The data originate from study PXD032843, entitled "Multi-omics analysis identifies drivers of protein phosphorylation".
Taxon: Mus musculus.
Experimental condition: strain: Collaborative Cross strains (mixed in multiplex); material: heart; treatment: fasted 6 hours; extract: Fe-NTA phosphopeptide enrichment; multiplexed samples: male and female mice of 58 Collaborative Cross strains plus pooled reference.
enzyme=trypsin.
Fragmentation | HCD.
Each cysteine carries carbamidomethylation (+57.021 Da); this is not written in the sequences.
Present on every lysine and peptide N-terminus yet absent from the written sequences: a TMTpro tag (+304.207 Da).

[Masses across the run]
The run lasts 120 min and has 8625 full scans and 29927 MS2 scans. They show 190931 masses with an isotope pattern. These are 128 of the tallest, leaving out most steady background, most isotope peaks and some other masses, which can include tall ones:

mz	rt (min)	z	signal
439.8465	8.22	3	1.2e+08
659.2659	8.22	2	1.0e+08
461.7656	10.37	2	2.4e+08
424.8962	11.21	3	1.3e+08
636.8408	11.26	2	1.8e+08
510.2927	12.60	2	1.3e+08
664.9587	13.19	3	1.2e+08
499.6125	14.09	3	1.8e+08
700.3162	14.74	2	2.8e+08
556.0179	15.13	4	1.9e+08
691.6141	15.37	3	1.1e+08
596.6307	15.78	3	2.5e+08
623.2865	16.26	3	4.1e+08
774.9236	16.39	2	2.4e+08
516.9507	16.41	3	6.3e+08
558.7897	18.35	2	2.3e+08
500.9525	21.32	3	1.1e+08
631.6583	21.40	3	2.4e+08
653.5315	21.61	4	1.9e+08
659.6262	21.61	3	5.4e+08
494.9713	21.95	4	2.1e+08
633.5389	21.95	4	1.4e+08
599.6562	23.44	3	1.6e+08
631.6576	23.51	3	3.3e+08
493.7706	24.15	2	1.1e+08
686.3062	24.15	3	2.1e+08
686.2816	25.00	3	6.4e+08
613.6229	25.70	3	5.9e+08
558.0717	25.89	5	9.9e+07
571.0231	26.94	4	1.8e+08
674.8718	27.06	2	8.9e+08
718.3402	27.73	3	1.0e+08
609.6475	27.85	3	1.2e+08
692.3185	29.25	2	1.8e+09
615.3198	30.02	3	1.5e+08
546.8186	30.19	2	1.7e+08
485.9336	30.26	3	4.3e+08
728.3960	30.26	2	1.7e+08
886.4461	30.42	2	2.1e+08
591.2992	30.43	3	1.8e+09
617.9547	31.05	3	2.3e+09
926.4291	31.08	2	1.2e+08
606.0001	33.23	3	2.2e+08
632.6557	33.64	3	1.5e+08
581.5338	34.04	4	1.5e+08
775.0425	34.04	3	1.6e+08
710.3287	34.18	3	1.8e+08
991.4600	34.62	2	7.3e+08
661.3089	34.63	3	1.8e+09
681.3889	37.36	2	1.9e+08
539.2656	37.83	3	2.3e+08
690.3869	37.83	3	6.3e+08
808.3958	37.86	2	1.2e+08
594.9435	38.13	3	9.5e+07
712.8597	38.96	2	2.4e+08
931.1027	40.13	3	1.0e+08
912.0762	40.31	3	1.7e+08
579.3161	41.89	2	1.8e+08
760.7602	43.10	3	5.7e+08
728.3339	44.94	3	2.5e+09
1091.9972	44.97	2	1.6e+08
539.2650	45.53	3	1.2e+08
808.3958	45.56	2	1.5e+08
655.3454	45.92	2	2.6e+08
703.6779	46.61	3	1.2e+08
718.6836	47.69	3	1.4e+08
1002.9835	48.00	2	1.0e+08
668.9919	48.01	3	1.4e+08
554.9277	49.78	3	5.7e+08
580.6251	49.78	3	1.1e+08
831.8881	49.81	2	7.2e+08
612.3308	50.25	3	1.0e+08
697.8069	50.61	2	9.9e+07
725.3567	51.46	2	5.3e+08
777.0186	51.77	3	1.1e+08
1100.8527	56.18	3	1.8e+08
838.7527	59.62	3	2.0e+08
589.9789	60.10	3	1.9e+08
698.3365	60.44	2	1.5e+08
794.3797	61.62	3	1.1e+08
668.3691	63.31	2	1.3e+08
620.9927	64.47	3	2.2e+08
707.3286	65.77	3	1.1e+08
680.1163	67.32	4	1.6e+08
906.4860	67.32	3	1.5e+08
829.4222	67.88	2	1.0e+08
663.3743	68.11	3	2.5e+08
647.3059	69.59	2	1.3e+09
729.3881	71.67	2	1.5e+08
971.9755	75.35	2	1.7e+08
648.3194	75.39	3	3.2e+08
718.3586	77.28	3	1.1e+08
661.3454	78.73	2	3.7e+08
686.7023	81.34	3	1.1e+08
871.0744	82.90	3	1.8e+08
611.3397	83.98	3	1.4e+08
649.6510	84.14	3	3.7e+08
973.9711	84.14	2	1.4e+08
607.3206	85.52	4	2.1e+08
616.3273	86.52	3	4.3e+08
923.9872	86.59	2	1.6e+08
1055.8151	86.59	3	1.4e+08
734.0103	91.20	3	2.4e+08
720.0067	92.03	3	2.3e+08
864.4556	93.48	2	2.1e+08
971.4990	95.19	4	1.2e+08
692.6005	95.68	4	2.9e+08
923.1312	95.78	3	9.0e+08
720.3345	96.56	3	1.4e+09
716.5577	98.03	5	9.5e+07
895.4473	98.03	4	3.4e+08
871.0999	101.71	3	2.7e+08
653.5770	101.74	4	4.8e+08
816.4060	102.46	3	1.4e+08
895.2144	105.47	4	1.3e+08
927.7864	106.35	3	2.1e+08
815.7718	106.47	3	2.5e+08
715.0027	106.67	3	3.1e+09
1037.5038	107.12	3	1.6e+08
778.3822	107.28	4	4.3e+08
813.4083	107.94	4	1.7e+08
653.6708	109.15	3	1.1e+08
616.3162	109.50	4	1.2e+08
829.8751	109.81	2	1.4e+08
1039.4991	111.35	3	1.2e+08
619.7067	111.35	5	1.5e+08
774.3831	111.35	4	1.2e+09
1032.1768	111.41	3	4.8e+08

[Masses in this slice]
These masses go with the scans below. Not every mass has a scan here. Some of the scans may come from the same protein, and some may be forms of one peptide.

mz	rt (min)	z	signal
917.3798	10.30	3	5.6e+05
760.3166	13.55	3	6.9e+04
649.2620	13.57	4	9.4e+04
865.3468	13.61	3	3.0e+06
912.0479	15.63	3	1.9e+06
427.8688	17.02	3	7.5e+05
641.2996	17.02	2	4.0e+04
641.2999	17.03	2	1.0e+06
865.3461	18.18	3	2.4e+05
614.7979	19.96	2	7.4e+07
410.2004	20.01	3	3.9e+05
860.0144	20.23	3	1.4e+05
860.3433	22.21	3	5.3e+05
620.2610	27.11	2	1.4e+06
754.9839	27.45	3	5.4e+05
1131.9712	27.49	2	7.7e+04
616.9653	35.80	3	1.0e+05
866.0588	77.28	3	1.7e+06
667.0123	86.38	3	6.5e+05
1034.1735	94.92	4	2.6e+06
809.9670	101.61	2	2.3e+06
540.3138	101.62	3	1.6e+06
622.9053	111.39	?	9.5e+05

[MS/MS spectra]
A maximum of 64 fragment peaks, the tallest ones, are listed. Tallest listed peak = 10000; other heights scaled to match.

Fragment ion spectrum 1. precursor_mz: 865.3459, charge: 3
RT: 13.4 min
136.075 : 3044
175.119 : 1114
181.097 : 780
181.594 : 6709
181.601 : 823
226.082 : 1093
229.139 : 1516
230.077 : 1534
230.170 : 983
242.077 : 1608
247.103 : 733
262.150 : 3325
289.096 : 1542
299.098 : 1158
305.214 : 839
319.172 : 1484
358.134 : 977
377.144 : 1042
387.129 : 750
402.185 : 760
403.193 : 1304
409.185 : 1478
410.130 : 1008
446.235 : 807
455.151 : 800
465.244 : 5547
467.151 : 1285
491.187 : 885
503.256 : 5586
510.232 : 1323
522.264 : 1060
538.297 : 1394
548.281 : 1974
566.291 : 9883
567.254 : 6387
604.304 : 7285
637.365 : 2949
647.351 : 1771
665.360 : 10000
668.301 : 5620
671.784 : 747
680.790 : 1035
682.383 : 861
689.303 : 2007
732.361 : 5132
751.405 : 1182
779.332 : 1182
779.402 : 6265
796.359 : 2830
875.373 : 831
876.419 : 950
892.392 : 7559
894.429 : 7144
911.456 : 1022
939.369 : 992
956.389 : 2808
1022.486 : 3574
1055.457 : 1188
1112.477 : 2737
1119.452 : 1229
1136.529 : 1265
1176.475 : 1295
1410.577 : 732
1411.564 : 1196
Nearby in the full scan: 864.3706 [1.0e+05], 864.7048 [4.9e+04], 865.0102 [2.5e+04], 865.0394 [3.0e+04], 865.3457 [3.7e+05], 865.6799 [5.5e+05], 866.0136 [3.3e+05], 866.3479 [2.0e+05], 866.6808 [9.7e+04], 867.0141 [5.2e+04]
Peaks accounted for: 175.119 [y1]; 262.150 [y2]; 409.185 [y3]; 510.232 [y4]; 567.254 [y5]; 668.301 [y6]; 796.359 [y7]; 956.389 [y8]; 1119.452 [y9]; 1176.475 [y10]; 465.244 [b1]; 566.291 [b2]; 665.360 [b3]; 779.402 [b4]; 894.429 [b5]; 1022.486 [b6]; 1136.529 [b7]; 446.235 [y4-CH4SO]; 247.103 [y4-NH3^2]; 503.256 [y5-CH4SO]; 604.304 [y6-CH4SO]; 732.361 [y7-CH4SO]; 779.332 [y7-NH3]; 892.392 [y8-CH4SO]; 939.369 [y8-NH3]; 1055.457 [y9-CH4SO]; 1112.477 [y10-CH4SO]; 548.281 [b2-H2O]; 647.351 [b3-H2O]; 876.419 [b5-H2O]; 538.297 [a2]; 637.365 [a3]; 751.405 [a4]; 230.077 [internal ND]; 289.096 [internal CQ]; 358.134 [internal NDQ]; 136.075 [imm Y]; 305.214 [cleaved tag]
Assignment: CTVNDQNS(+79.97)DGYCQTGTM(+15.99)SR
Match confidence: very strong, 99%
Source protein: Desmoplakin (Dsp, E9Q557)

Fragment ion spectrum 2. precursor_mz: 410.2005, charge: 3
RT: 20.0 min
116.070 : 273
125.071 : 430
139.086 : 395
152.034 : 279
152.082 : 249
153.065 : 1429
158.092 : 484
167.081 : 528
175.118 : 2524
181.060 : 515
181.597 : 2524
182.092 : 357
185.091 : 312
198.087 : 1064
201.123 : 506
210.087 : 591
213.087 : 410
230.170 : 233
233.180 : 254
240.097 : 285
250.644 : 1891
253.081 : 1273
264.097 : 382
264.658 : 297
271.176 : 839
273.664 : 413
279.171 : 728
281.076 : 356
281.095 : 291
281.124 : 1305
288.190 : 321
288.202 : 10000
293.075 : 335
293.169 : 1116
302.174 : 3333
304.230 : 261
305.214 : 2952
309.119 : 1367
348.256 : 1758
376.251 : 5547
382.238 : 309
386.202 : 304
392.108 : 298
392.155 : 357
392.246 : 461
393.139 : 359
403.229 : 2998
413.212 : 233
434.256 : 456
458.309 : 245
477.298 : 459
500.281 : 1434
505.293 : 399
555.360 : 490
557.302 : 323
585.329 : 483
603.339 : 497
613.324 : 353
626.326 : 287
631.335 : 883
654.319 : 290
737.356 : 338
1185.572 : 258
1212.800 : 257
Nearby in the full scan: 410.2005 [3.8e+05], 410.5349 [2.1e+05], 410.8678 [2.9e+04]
Peaks accounted for: 175.118 [y1]; 288.202 [y2]; 403.229 [y3]; 500.281 [y4]; 250.644 [y4^2]; 557.302 [y5]; 376.251 [b1]; 505.293 [b2]; 158.092 [y1-NH3]; 271.176 [y2-NH3]; 386.202 [y3-NH3]; 626.326 [y6-H3PO4]; 631.335 [b4-H3PO4]; 348.256 [a1]; 477.298 [a2]; 185.091 [internal PD-CO]; 213.087 [internal PD]; 305.214 [cleaved tag]
Assignment: AES(+79.97)GPDLR
Match confidence: very strong, 99%
Source protein: Desmoplakin (Dsp, E9Q557)

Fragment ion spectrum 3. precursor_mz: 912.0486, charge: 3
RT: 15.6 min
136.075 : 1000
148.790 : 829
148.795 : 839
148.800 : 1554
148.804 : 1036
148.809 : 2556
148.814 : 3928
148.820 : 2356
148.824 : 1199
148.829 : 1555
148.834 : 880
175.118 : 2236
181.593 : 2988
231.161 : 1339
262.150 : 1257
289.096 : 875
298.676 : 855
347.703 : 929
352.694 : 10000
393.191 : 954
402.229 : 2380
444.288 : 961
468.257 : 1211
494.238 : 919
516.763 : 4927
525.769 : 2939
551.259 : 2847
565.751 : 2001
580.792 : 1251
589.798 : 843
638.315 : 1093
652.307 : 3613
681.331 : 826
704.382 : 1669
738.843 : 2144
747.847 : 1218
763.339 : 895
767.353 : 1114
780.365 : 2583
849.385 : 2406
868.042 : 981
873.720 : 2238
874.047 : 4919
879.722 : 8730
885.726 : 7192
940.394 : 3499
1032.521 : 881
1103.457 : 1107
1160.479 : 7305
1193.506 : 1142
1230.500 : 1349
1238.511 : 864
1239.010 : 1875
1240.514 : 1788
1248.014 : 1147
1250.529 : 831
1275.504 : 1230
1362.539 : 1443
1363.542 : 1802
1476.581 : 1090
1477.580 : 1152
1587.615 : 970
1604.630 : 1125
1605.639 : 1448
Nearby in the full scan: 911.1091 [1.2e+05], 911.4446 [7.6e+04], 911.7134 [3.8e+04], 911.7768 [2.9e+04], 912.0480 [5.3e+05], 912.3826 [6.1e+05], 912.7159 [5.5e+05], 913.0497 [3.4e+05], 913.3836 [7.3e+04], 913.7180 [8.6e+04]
Peaks accounted for: 175.118 [y1]; 262.150 [y2]; 393.191 [y3]; 494.238 [y4]; 551.259 [y5]; 652.307 [y6]; 780.365 [y7]; 940.394 [y8]; 1103.457 [y9]; 1160.479 [y10]; 1275.504 [y11]; 1362.539 [y12]; 1476.581 [y13]; 1604.630 [y14]; 231.161 [b1^2]; 565.751 [b6^2]; 763.339 [y7-NH3]; 1587.615 [y14-NH3]; 704.382 [b3-H3PO4]; 352.694 [b3-H3PO4^2]; 402.229 [b4-H3PO4^2]; 1032.521 [b6-H3PO4]; 516.763 [b6-H3PO4^2]; 580.792 [b7-H3PO4^2]; 681.331 [b9-H3PO4^2]; 738.843 [b10-H3PO4^2]; 767.353 [b11-H3PO4^2]; 289.096 [internal CQ]; 136.075 [imm Y]; 1363.542 [y12 M+1]; 1477.580 [y13 M+1]; 1605.639 [y14 M+1]
Assignment: RCT(+79.97)VNDQNSDGYCQTGTMSR
Match confidence: very strong, 99%
Source protein: Desmoplakin (Dsp, E9Q557)

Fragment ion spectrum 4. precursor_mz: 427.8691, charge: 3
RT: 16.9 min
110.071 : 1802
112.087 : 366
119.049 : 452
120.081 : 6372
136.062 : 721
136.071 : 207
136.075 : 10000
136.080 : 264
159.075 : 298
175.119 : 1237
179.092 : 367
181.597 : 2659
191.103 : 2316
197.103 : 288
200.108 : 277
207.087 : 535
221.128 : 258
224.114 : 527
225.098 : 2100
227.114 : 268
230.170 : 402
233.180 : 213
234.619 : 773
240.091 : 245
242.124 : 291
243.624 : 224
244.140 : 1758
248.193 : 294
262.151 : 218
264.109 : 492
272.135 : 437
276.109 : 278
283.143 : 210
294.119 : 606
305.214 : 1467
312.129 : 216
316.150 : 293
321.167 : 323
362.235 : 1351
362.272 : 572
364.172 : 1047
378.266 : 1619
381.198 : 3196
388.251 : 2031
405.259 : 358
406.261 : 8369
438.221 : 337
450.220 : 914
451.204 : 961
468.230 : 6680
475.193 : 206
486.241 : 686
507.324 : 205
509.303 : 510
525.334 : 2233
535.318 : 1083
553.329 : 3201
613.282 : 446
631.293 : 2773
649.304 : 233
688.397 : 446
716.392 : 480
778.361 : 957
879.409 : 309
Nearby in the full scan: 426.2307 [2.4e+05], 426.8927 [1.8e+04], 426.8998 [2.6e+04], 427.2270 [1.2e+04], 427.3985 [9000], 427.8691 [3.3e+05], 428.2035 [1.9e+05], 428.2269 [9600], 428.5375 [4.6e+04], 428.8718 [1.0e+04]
Peaks accounted for: 175.119 [y1]; 240.091 [y3^2]; 406.261 [b1]; 553.329 [b2]; 716.392 [b3]; 244.140 [y2-H3PO4]; 381.198 [y3-H3PO4]; 191.103 [y3-H3PO4^2]; 468.230 [y4-H3PO4]; 234.619 [y4-H3PO4^2]; 631.293 [y5-H3PO4]; 316.150 [y5-H3PO4^2]; 778.361 [y6-H3PO4]; 535.318 [b2-H2O]; 378.266 [a1]; 525.334 [a2]; 688.397 [a3]; 197.103 [internal SH-CO]; 207.087 [internal SH-H2O]; 225.098 [internal SH]; 110.071 [imm H]; 112.087 [imm R-NH3]; 120.081 [imm F]; 136.075 [imm Y]; 305.214 [cleaved tag]
Assignment: TFYSHS(+79.97)R
Match confidence: very strong, 99%
Source protein: Desmoplakin (Dsp, E9Q557)

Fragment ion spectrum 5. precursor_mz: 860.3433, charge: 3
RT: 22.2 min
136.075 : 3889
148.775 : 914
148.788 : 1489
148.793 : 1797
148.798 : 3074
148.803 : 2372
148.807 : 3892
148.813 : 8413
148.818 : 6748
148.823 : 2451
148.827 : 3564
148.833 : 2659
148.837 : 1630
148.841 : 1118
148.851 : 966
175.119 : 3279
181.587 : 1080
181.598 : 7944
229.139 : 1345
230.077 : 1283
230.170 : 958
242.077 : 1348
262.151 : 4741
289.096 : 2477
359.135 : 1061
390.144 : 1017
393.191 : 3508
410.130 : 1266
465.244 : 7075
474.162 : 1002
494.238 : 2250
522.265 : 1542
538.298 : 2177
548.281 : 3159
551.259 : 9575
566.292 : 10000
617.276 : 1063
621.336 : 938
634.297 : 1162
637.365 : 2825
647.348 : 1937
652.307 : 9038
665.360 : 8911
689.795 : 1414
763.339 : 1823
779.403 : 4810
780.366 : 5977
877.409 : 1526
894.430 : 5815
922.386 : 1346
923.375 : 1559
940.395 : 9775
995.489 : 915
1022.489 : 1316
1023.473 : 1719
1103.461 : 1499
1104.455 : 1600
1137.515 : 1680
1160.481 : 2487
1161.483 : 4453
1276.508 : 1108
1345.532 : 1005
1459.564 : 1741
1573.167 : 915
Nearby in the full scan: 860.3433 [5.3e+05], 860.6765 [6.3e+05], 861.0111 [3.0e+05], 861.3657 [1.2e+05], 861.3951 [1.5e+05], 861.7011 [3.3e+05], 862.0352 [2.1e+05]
Relative to scan 1, the neutral mass is about 15.01 Da lighter. The peaks in common include that scan's b1, b2, b3, b4, b5, b6, y1 and y2.
Peaks accounted for: 175.119 [y1]; 262.151 [y2]; 393.191 [y3]; 494.238 [y4]; 551.259 [y5]; 652.307 [y6]; 780.366 [y7]; 940.395 [y8]; 1103.461 [y9]; 1160.481 [y10]; 465.244 [b1]; 566.292 [b2]; 665.360 [b3]; 779.403 [b4]; 894.430 [b5]; 1022.489 [b6]; 1137.515 [b7]; 634.297 [y6-H2O]; 763.339 [y7-NH3]; 922.386 [y8-H2O]; 923.375 [y8-NH3]; 548.281 [b2-H2O]; 647.348 [b3-H2O]; 877.409 [b5-NH3]; 538.298 [a2]; 637.365 [a3]; 230.077 [internal ND]; 289.096 [internal CQ]; 390.144 [internal CQT]; 136.075 [imm Y]; 1104.455 [y9 M+1]
Assignment: CTVNDQN(+0.98)S(+79.97)DGYCQTGTMSR
Match confidence: strong, 85%
Close rivals: CTVNDQ(+0.98)NS(+79.97)DGYCQTGTMSR - very weak, 5%
Source protein: Desmoplakin (Dsp, E9Q557)

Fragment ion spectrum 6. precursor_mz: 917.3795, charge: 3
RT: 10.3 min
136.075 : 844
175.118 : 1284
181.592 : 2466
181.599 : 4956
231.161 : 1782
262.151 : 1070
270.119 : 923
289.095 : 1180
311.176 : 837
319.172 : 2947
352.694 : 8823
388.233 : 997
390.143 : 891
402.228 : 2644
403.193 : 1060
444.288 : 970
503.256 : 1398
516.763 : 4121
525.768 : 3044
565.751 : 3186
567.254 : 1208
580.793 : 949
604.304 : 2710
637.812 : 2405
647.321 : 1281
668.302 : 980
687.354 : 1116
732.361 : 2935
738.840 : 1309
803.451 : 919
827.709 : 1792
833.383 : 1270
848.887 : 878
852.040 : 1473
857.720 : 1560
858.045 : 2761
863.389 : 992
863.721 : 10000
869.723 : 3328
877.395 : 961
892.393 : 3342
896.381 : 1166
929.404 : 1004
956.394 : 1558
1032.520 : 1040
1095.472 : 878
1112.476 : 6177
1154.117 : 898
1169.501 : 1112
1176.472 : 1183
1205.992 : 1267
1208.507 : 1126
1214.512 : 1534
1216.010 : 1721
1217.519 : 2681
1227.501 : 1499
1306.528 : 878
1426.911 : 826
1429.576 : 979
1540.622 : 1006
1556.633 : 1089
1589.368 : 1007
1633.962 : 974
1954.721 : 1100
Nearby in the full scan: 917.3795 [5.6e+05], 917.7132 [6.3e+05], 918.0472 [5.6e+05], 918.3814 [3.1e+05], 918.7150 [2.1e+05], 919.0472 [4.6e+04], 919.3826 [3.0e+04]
Compared with scan 3, this peptide measures about 15.99 Da heavier. The peaks in common include scan 3's b1^2, b6^2, y1 and y2. Moved by the same mass: scan 3's y5 to 567.254, y6 to 668.302, y8 to 956.394, y10 to 1176.472.
Peaks accounted for: 175.118 [y1]; 262.151 [y2]; 567.254 [y5]; 668.302 [y6]; 956.394 [y8]; 1176.472 [y10]; 231.161 [b1^2]; 311.176 [b2^2]; 565.751 [b6^2]; 503.256 [y5-CH4SO]; 604.304 [y6-CH4SO]; 732.361 [y7-CH4SO]; 892.393 [y8-CH4SO]; 1227.501 [y11-CH4SO]; 352.694 [b3-H3PO4^2]; 803.451 [b4-H3PO4]; 402.228 [b4-H3PO4^2]; 1032.520 [b6-H3PO4]; 1112.476 [b6-H2O]; 516.763 [b6-H3PO4^2]; 580.793 [b7-H3PO4^2]; 637.812 [b8-H3PO4^2]; 1556.633 [b10-H2O]; 738.840 [b10-H3PO4^2]; 848.887 [b12-H3PO4^2]; 390.143 [internal CQT]; 136.075 [imm Y]
Assignment: RCT(+79.97)VNDQNSDGYCQTGTM(+15.99)SR
Match confidence: very strong, 99%
Source protein: Desmoplakin (Dsp, E9Q557)

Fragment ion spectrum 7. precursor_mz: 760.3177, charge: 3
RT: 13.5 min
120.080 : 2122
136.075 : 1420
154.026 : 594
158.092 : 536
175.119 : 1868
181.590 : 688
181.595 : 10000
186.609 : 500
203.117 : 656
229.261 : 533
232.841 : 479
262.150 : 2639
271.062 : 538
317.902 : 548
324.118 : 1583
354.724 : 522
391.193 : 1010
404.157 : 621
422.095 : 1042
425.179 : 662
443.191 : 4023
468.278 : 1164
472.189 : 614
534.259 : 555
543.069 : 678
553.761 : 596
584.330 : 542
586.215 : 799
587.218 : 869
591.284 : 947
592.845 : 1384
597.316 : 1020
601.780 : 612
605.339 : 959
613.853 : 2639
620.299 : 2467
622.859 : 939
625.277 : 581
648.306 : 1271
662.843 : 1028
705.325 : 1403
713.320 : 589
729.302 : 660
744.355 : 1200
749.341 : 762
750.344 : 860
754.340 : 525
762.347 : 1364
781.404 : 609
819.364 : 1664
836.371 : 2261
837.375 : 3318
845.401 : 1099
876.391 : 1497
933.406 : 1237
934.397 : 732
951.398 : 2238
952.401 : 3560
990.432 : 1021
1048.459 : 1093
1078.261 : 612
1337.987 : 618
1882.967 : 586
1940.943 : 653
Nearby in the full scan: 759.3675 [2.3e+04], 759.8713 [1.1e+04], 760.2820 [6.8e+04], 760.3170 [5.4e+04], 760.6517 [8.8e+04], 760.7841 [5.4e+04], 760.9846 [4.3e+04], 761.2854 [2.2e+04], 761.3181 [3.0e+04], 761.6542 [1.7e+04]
Peaks accounted for: 175.119 [y1]; 262.150 [y2]; 534.259 [y6]; 591.284 [y7]; 648.306 [y8]; 705.325 [y9]; 762.347 [y10]; 819.364 [y11]; 876.391 [y12]; 933.406 [y13]; 990.432 [y14]; 468.278 [b1]; 597.316 [b2]; 744.355 [b3]; 845.401 [b4]; 158.092 [y1-NH3]; 781.404 [b4-CH4SO]; 136.075 [imm Y]
Assignment: YEM(+15.99)TYS(+79.97)GGGGGGGGGGGGGTSR
Match confidence: weak, 55%
Close rivals: YEM(+15.99)TY(+79.97)SGGGGGGGGGGGGGTSR - weak, 40%
The peaks do not settle the modification site.
Source protein: Desmoplakin (Dsp, E9Q557)

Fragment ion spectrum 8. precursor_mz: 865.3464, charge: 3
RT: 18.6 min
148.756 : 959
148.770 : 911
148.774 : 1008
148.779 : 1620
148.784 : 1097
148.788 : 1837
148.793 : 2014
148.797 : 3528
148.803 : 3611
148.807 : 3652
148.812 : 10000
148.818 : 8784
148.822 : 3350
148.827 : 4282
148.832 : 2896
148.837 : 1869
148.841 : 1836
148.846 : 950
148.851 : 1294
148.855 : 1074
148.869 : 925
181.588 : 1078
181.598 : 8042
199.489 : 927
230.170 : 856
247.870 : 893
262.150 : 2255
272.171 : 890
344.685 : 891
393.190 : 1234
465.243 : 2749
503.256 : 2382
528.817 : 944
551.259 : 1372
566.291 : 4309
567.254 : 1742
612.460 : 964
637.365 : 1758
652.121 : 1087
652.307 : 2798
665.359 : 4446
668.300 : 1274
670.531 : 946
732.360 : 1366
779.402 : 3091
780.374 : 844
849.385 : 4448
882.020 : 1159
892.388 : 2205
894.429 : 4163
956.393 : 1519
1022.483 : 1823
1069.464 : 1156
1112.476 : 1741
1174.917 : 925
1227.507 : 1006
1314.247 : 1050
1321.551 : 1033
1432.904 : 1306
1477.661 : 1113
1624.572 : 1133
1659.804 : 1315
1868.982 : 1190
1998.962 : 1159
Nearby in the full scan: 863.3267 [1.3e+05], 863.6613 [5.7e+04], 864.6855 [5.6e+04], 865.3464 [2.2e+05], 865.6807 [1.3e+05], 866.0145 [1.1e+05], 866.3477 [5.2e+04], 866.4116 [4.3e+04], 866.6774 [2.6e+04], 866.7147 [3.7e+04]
The same precursor as scan 1, but 5 min later. A modification may sit on another residue here, which would move the fragments between the two sites. The peaks in common include that scan's b3, b4, b5, b6, y2, y5, y6 and y8.
Peaks accounted for: 262.150 [y2]; 567.254 [y5]; 668.300 [y6]; 956.393 [y8]; 465.243 [b1]; 566.291 [b2]; 665.359 [b3]; 779.402 [b4]; 894.429 [b5]; 1022.483 [b6]; 503.256 [y5-CH4SO]; 732.360 [y7-CH4SO]; 892.388 [y8-CH4SO]; 1321.551 [b9-NH3]; 637.365 [a3]
Assignment: CTVNDQNSDGY(+79.97)CQTGTM(+15.99)SR
Match confidence: strong, 85%
Close rivals: CTVNDQNS(+79.97)DGYCQTGTM(+15.99)SR - very weak, 15%
The peaks do not settle the modification site.
Source protein: Desmoplakin (Dsp, E9Q557)

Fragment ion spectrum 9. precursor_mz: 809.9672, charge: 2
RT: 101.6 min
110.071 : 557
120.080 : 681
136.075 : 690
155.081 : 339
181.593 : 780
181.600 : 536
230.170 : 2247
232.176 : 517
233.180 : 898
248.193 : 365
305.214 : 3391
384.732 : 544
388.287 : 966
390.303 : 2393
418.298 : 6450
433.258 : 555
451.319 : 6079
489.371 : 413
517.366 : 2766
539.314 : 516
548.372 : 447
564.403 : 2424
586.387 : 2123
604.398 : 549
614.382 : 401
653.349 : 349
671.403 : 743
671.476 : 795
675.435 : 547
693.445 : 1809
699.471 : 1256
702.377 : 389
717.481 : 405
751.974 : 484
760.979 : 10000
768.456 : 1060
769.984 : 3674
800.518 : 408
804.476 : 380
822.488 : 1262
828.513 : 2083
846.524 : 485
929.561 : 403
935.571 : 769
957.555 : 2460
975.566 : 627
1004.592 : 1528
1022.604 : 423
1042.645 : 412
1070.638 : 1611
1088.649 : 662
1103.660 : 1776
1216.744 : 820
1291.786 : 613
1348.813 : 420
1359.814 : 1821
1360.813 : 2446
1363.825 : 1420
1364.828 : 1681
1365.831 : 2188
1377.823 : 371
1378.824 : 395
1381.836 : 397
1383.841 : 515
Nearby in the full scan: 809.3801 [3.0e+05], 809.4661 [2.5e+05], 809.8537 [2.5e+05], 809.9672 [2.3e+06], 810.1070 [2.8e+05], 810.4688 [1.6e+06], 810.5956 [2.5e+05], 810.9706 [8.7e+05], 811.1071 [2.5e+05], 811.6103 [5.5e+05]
Peaks accounted for: 451.319 [y1]; 564.403 [y2]; 693.445 [y3]; 822.488 [y4]; 935.571 [y5]; 418.298 [b1]; 517.366 [b2]; 675.435 [y3-H2O]; 804.476 [y4-H2O]; 1004.592 [y6-H3PO4]; 1103.660 [y7-H3PO4]; 586.387 [b3-H3PO4]; 699.471 [b4-H3PO4]; 828.513 [b5-H3PO4]; 957.555 [b6-H3PO4]; 1070.638 [b7-H3PO4]; 390.303 [a1]; 489.371 [a2]; 760.979 [parent-H3PO4^2]; 305.214 [cleaved tag]
Assignment: LVS(+79.97)LEELK
Match confidence: very strong, 99%
Source protein: Desmoplakin (Dsp, E9Q557)

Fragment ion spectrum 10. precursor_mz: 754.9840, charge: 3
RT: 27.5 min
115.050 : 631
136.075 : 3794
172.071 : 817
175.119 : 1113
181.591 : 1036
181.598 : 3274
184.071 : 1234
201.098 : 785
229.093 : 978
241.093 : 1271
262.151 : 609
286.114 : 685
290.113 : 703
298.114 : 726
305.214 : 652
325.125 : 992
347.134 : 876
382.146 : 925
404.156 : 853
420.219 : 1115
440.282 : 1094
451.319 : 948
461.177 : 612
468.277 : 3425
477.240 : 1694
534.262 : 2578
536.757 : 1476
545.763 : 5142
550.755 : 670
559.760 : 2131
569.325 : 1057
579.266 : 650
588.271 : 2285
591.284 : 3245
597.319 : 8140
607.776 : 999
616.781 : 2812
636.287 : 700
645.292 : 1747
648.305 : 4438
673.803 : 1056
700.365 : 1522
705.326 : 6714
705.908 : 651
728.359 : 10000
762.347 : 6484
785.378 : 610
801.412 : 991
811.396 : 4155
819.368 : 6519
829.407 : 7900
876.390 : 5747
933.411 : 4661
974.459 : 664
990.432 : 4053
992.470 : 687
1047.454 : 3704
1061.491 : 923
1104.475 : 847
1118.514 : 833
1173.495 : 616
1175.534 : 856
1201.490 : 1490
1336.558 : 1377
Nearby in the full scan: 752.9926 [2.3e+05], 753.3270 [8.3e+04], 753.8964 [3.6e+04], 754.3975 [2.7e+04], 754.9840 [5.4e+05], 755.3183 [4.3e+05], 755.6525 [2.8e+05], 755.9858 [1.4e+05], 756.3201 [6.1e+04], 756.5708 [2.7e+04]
Peaks accounted for: 175.119 [y1]; 262.151 [y2]; 420.219 [y4]; 477.240 [y5]; 534.262 [y6]; 591.284 [y7]; 648.305 [y8]; 705.326 [y9]; 762.347 [y10]; 819.368 [y11]; 876.390 [y12]; 933.411 [y13]; 990.432 [y14]; 1047.454 [y15]; 1104.475 [y16]; 468.277 [b1]; 597.319 [b2]; 728.359 [b3]; 829.407 [b4]; 992.470 [b5]; 1173.495 [y17-H3PO4]; 1336.558 [y18-H3PO4]; 811.396 [b4-H2O]; 974.459 [b5-H2O]; 1061.491 [b6-H3PO4]; 1118.514 [b7-H3PO4]; 1175.534 [b8-H3PO4]; 440.282 [a1]; 569.325 [a2]; 700.365 [a3]; 801.412 [a4]; 115.050 [internal GG]; 172.071 [internal GGG]; 229.093 [internal GGGG]; 136.075 [imm Y]; 305.214 [cleaved tag]
Assignment: YEMTYS(+79.97)GGGGGGGGGGGGGTSR
Match confidence: very strong, 99%
Source protein: Desmoplakin (Dsp, E9Q557)

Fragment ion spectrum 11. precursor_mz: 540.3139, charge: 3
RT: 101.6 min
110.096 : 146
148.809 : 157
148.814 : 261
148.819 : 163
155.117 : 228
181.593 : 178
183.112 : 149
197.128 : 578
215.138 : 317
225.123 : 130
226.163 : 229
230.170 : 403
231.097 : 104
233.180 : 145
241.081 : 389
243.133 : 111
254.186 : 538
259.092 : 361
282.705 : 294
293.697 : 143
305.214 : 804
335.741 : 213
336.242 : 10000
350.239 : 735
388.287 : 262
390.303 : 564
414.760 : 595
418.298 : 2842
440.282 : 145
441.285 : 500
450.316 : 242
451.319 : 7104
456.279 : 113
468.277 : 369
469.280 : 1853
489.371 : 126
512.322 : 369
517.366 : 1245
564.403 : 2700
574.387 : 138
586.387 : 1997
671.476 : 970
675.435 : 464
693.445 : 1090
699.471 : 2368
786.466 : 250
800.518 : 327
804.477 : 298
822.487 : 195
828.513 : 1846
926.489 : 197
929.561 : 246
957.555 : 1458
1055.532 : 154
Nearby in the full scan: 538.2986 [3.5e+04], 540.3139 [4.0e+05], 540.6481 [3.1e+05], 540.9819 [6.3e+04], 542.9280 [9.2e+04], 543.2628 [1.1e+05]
The same neutral mass as scan 9, at another charge and at about the same time. The peaks in common include that scan's b1, b2, y1, y2, y3 and y4.
Peaks accounted for: 451.319 [y1]; 226.163 [y1^2]; 564.403 [y2]; 282.705 [y2^2]; 693.445 [y3]; 822.487 [y4]; 418.298 [b1]; 517.366 [b2]; 926.489 [b5]; 1055.532 [b6]; 675.435 [y3-H2O]; 804.477 [y4-H2O]; 586.387 [b3-H3PO4]; 699.471 [b4-H3PO4]; 828.513 [b5-H3PO4]; 957.555 [b6-H3PO4]; 390.303 [a1]; 489.371 [a2]; 215.138 [internal LE-CO]; 225.123 [internal LE-H2O]; 231.097 [internal EE-CO]; 241.081 [internal EE-H2O]; 243.133 [internal LE]; 259.092 [internal EE]; 305.214 [cleaved tag]
Assignment: LVS(+79.97)LEELK
Match confidence: very strong, 99%
Source protein: Desmoplakin (Dsp, E9Q557)

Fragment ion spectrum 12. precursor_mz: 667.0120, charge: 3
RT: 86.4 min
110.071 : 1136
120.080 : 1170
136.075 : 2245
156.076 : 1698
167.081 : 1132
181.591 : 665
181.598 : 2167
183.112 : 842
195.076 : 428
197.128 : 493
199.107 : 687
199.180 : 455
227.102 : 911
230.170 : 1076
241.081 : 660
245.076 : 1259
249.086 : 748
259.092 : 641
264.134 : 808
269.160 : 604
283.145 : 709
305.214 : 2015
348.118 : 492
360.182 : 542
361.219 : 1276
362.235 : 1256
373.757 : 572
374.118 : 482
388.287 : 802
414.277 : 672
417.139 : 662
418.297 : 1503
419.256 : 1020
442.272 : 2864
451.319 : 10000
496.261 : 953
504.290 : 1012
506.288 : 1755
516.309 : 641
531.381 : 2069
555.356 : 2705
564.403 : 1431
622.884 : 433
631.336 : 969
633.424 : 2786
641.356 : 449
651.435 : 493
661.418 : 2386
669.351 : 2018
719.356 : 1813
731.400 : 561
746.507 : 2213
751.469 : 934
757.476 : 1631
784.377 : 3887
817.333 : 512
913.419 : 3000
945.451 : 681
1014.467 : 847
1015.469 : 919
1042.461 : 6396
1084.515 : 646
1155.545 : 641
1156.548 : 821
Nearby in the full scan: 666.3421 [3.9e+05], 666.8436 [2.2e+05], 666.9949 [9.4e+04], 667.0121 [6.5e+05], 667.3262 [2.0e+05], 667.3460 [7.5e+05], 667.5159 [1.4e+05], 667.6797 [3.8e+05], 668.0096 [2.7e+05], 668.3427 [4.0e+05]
Peaks accounted for: 451.319 [y1]; 564.403 [y2]; 731.400 [y3]; 419.256 [b1]; 506.288 [b2]; 669.351 [b3]; 784.377 [b4]; 913.419 [b5]; 1042.461 [b6]; 1155.545 [b7]; 633.424 [y3-H3PO4]; 746.507 [y4-H3PO4]; 373.757 [y4-H3PO4^2]; 641.356 [a3]; 1014.467 [a6]; 241.081 [internal EE-H2O]; 245.076 [internal DE]; 259.092 [internal EE]; 374.118 [internal DEE]; 136.075 [imm Y]; 305.214 [cleaved tag]; 1015.469 [a6 M+1]; 1156.548 [b7 M+1]
Assignment: NSYDEEIIS(+79.97)LK
Match confidence: very strong, 99%
Source protein: Desmoplakin (Dsp, E9Q557)

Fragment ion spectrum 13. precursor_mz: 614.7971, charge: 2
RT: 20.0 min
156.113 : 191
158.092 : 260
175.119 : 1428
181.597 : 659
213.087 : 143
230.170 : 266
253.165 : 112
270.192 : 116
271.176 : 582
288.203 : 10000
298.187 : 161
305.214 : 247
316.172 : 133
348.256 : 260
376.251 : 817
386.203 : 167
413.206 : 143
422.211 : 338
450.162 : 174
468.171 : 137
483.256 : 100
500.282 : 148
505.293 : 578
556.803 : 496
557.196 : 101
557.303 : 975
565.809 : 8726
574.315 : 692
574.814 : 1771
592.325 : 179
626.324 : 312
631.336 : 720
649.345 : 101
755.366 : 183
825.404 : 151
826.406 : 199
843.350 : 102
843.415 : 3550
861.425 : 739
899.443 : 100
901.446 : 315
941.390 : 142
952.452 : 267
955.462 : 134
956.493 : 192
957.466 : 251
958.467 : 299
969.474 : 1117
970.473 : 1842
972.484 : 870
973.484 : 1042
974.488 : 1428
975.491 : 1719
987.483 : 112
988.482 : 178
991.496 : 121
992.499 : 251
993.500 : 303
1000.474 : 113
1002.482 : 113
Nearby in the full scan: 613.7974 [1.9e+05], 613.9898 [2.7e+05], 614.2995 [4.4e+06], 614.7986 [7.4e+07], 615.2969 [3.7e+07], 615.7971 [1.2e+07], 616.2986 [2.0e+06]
The same neutral mass as scan 2, at another charge and at about the same time. Shared peaks include scan 2's b1, b2, y1, y2, y4 and y5.
Peaks accounted for: 175.119 [y1]; 288.203 [y2]; 500.282 [y4]; 557.303 [y5]; 376.251 [b1]; 505.293 [b2]; 941.390 [b6]; 158.092 [y1-NH3]; 270.192 [y2-H2O]; 271.176 [y2-NH3]; 386.203 [y3-NH3]; 483.256 [y4-NH3]; 626.324 [y6-H3PO4]; 755.366 [y7-H3PO4]; 574.315 [b3-H3PO4]; 631.336 [b4-H3PO4]; 843.415 [b6-H3PO4]; 956.493 [b7-H3PO4]; 348.256 [a1]; 565.809 [parent-H3PO4^2]; 213.087 [internal PD]; 305.214 [cleaved tag]
Assignment: AES(+79.97)GPDLR
Match confidence: very strong, 99%
Source protein: Desmoplakin (Dsp, E9Q557)

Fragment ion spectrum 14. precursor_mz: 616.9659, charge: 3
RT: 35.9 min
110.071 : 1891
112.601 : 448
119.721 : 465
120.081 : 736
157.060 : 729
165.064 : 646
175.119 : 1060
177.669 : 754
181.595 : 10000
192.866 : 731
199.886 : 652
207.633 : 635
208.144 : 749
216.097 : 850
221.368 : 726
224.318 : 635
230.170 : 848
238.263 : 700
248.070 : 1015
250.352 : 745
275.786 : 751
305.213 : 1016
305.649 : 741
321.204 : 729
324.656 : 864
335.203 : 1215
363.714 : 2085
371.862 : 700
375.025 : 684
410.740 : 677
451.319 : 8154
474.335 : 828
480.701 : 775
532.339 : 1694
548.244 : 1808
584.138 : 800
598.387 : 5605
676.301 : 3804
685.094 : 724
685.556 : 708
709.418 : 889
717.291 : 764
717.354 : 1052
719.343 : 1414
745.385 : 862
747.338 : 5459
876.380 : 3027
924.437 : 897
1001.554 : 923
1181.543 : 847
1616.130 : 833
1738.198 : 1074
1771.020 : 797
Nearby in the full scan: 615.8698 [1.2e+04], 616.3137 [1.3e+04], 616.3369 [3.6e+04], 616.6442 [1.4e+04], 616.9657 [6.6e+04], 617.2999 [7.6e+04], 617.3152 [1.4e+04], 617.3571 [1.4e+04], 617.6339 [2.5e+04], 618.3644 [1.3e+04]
Peaks accounted for: 451.319 [y1]; 598.387 [y2]; 548.244 [b1]; 676.301 [b2]; 747.338 [b3]; 876.380 [b4]; 709.418 [y3-NH3]; 719.343 [a3]; 120.081 [imm F]; 305.213 [cleaved tag]
Assignment: Y(+79.97)QAECSQFK
Match confidence: strong, 90%
Source protein: Desmoplakin (Dsp, E9Q557)

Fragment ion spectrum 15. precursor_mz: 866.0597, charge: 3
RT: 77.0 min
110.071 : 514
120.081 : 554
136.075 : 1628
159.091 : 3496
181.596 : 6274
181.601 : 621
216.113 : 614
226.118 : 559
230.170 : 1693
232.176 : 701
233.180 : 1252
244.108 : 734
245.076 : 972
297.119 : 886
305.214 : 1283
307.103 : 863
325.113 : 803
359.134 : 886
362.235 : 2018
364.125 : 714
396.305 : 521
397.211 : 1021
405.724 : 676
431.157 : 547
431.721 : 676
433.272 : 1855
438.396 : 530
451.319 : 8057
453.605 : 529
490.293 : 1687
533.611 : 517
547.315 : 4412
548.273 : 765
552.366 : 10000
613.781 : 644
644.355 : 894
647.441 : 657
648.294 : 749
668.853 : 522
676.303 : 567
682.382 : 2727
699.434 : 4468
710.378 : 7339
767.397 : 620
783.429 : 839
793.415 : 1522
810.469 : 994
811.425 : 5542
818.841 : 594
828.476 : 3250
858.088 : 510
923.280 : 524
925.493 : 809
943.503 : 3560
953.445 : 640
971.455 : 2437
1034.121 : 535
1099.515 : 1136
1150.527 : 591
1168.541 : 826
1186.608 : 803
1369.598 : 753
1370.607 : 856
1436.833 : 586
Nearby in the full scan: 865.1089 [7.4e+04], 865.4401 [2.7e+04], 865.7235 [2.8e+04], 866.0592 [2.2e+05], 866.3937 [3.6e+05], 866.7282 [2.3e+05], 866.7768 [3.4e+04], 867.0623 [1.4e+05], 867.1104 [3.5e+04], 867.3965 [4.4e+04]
Peaks accounted for: 451.319 [y1]; 552.366 [y2]; 699.434 [y3]; 828.476 [y4]; 943.503 [y5]; 1186.608 [y7]; 362.235 [b1]; 433.272 [b2]; 490.293 [b3]; 547.315 [b4]; 710.378 [b5]; 811.425 [b6]; 971.455 [b7]; 1099.515 [b8]; 810.469 [y4-H2O]; 925.493 [y5-H2O]; 793.415 [b6-H2O]; 953.445 [b7-H2O]; 1168.541 [b9-H3PO4]; 1369.598 [b12-H3PO4]; 682.382 [a5]; 783.429 [a6]; 216.113 [internal GW-CO]; 244.108 [internal GW]; 245.076 [internal DE]; 359.134 [internal GWD]; 431.157 [internal WDE]; 120.081 [imm F]; 136.075 [imm Y]; 159.091 [imm W]; 305.214 [cleaved tag]; 1370.607 [b12-H3PO4 M+1]
Assignment: GAGGYTCQS(+79.97)GSGWDEFTK
Match confidence: weak, 55%
Close rivals: GAGGYTCQSGS(+79.97)GWDEFTK - weak, 45%
The peaks do not settle the modification site.
Source protein: Desmoplakin (Dsp, E9Q557)

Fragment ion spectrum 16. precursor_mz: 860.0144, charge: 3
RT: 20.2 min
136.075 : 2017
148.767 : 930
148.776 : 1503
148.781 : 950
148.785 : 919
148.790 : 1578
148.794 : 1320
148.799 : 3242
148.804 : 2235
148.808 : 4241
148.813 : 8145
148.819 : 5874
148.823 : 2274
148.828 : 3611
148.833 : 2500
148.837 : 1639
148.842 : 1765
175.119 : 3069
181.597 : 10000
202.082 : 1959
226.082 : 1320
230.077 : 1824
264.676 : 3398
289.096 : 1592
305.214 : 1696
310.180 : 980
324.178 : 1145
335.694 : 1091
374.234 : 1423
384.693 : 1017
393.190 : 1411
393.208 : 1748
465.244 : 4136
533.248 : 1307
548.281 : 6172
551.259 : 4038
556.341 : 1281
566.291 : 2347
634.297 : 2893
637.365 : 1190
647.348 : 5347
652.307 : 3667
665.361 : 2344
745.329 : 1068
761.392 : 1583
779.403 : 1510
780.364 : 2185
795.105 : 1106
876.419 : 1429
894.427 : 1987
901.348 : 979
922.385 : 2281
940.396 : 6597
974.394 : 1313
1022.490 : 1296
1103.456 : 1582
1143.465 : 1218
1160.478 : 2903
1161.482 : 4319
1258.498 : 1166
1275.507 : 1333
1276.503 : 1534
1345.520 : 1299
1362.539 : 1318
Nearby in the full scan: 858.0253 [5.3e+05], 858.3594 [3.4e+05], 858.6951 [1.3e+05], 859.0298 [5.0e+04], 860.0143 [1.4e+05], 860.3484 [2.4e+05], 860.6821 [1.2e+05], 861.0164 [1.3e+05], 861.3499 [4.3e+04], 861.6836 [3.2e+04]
Compared with scan 5, this peptide measures about 0.99 Da lighter. Shared peaks include that scan's y1, y3, y5, y6, y7, y8, y9 and y10.
Peaks accounted for: 175.119 [y1]; 393.190 [y3]; 551.259 [y5]; 652.307 [y6]; 780.364 [y7]; 940.396 [y8]; 1103.456 [y9]; 1160.478 [y10]; 1275.507 [y11]; 1362.539 [y12]; 465.244 [b1]; 745.329 [b3]; 974.394 [b5]; 533.248 [y5-H2O]; 634.297 [y6-H2O]; 922.385 [y8-H2O]; 1345.520 [y12-NH3]; 548.281 [b2-H3PO4]; 647.348 [b3-H3PO4]; 761.392 [b4-H3PO4]; 876.419 [b5-H3PO4]; 202.082 [internal NS]; 230.077 [internal ND]; 289.096 [internal CQ]; 136.075 [imm Y]; 305.214 [cleaved tag]; 1276.503 [y11 M+1]
Assignment: CT(+79.97)VNDQNSDGYCQTGTMSR
Match confidence: moderate, 70%
Close rivals: CTVNDQNS(+79.97)DGYCQTGTMSR - very weak, 30%
The peaks do not settle the modification site.
Source protein: Desmoplakin (Dsp, E9Q557)

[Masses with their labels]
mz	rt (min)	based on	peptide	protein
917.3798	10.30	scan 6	RCT(+79.97)VNDQNSDGYCQTGTM(+15.99)SR	Dsp
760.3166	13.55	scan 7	YEM(+15.99)TYS(+79.97)GGGGGGGGGGGGGTSR (site uncertain)	Dsp
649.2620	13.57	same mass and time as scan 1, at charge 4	CTVNDQNS(+79.97)DGYCQTGTM(+15.99)SR	Dsp
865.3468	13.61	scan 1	CTVNDQNS(+79.97)DGYCQTGTM(+15.99)SR	Dsp
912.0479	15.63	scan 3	RCT(+79.97)VNDQNSDGYCQTGTMSR	Dsp
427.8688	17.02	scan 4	TFYSHS(+79.97)R	Dsp
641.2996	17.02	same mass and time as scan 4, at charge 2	TFYSHS(+79.97)R	Dsp
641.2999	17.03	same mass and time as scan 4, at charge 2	TFYSHS(+79.97)R	Dsp
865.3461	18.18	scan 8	CTVNDQNSDGY(+79.97)CQTGTM(+15.99)SR (site uncertain)	Dsp
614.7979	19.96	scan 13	AES(+79.97)GPDLR	Dsp
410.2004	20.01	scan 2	AES(+79.97)GPDLR	Dsp
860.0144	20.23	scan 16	CT(+79.97)VNDQNSDGYCQTGTMSR (site uncertain)	Dsp
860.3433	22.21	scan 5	CTVNDQN(+0.98)S(+79.97)DGYCQTGTMSR	Dsp
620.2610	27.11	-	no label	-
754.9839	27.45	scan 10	YEMTYS(+79.97)GGGGGGGGGGGGGTSR	Dsp
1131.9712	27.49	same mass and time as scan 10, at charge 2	YEMTYS(+79.97)GGGGGGGGGGGGGTSR	Dsp
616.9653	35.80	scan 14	Y(+79.97)QAECSQFK	Dsp
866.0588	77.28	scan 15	GAGGYTCQS(+79.97)GSGWDEFTK (site uncertain)	Dsp
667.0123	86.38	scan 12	NSYDEEIIS(+79.97)LK	Dsp
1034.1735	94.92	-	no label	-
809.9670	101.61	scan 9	LVS(+79.97)LEELK	Dsp
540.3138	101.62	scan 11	LVS(+79.97)LEELK	Dsp
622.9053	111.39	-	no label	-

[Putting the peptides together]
- Scans 1, 2, 3, 4, 5, 6, 7, 8, 9, 10, 11, 12, 13, 14, 15 and 16: 9 peptides of Desmoplakin (Dsp, E9Q557). These scans cover residues 20-76, 180-197, 1077-1085, 1088-1095 and 1365-1375 of its 2883 residues.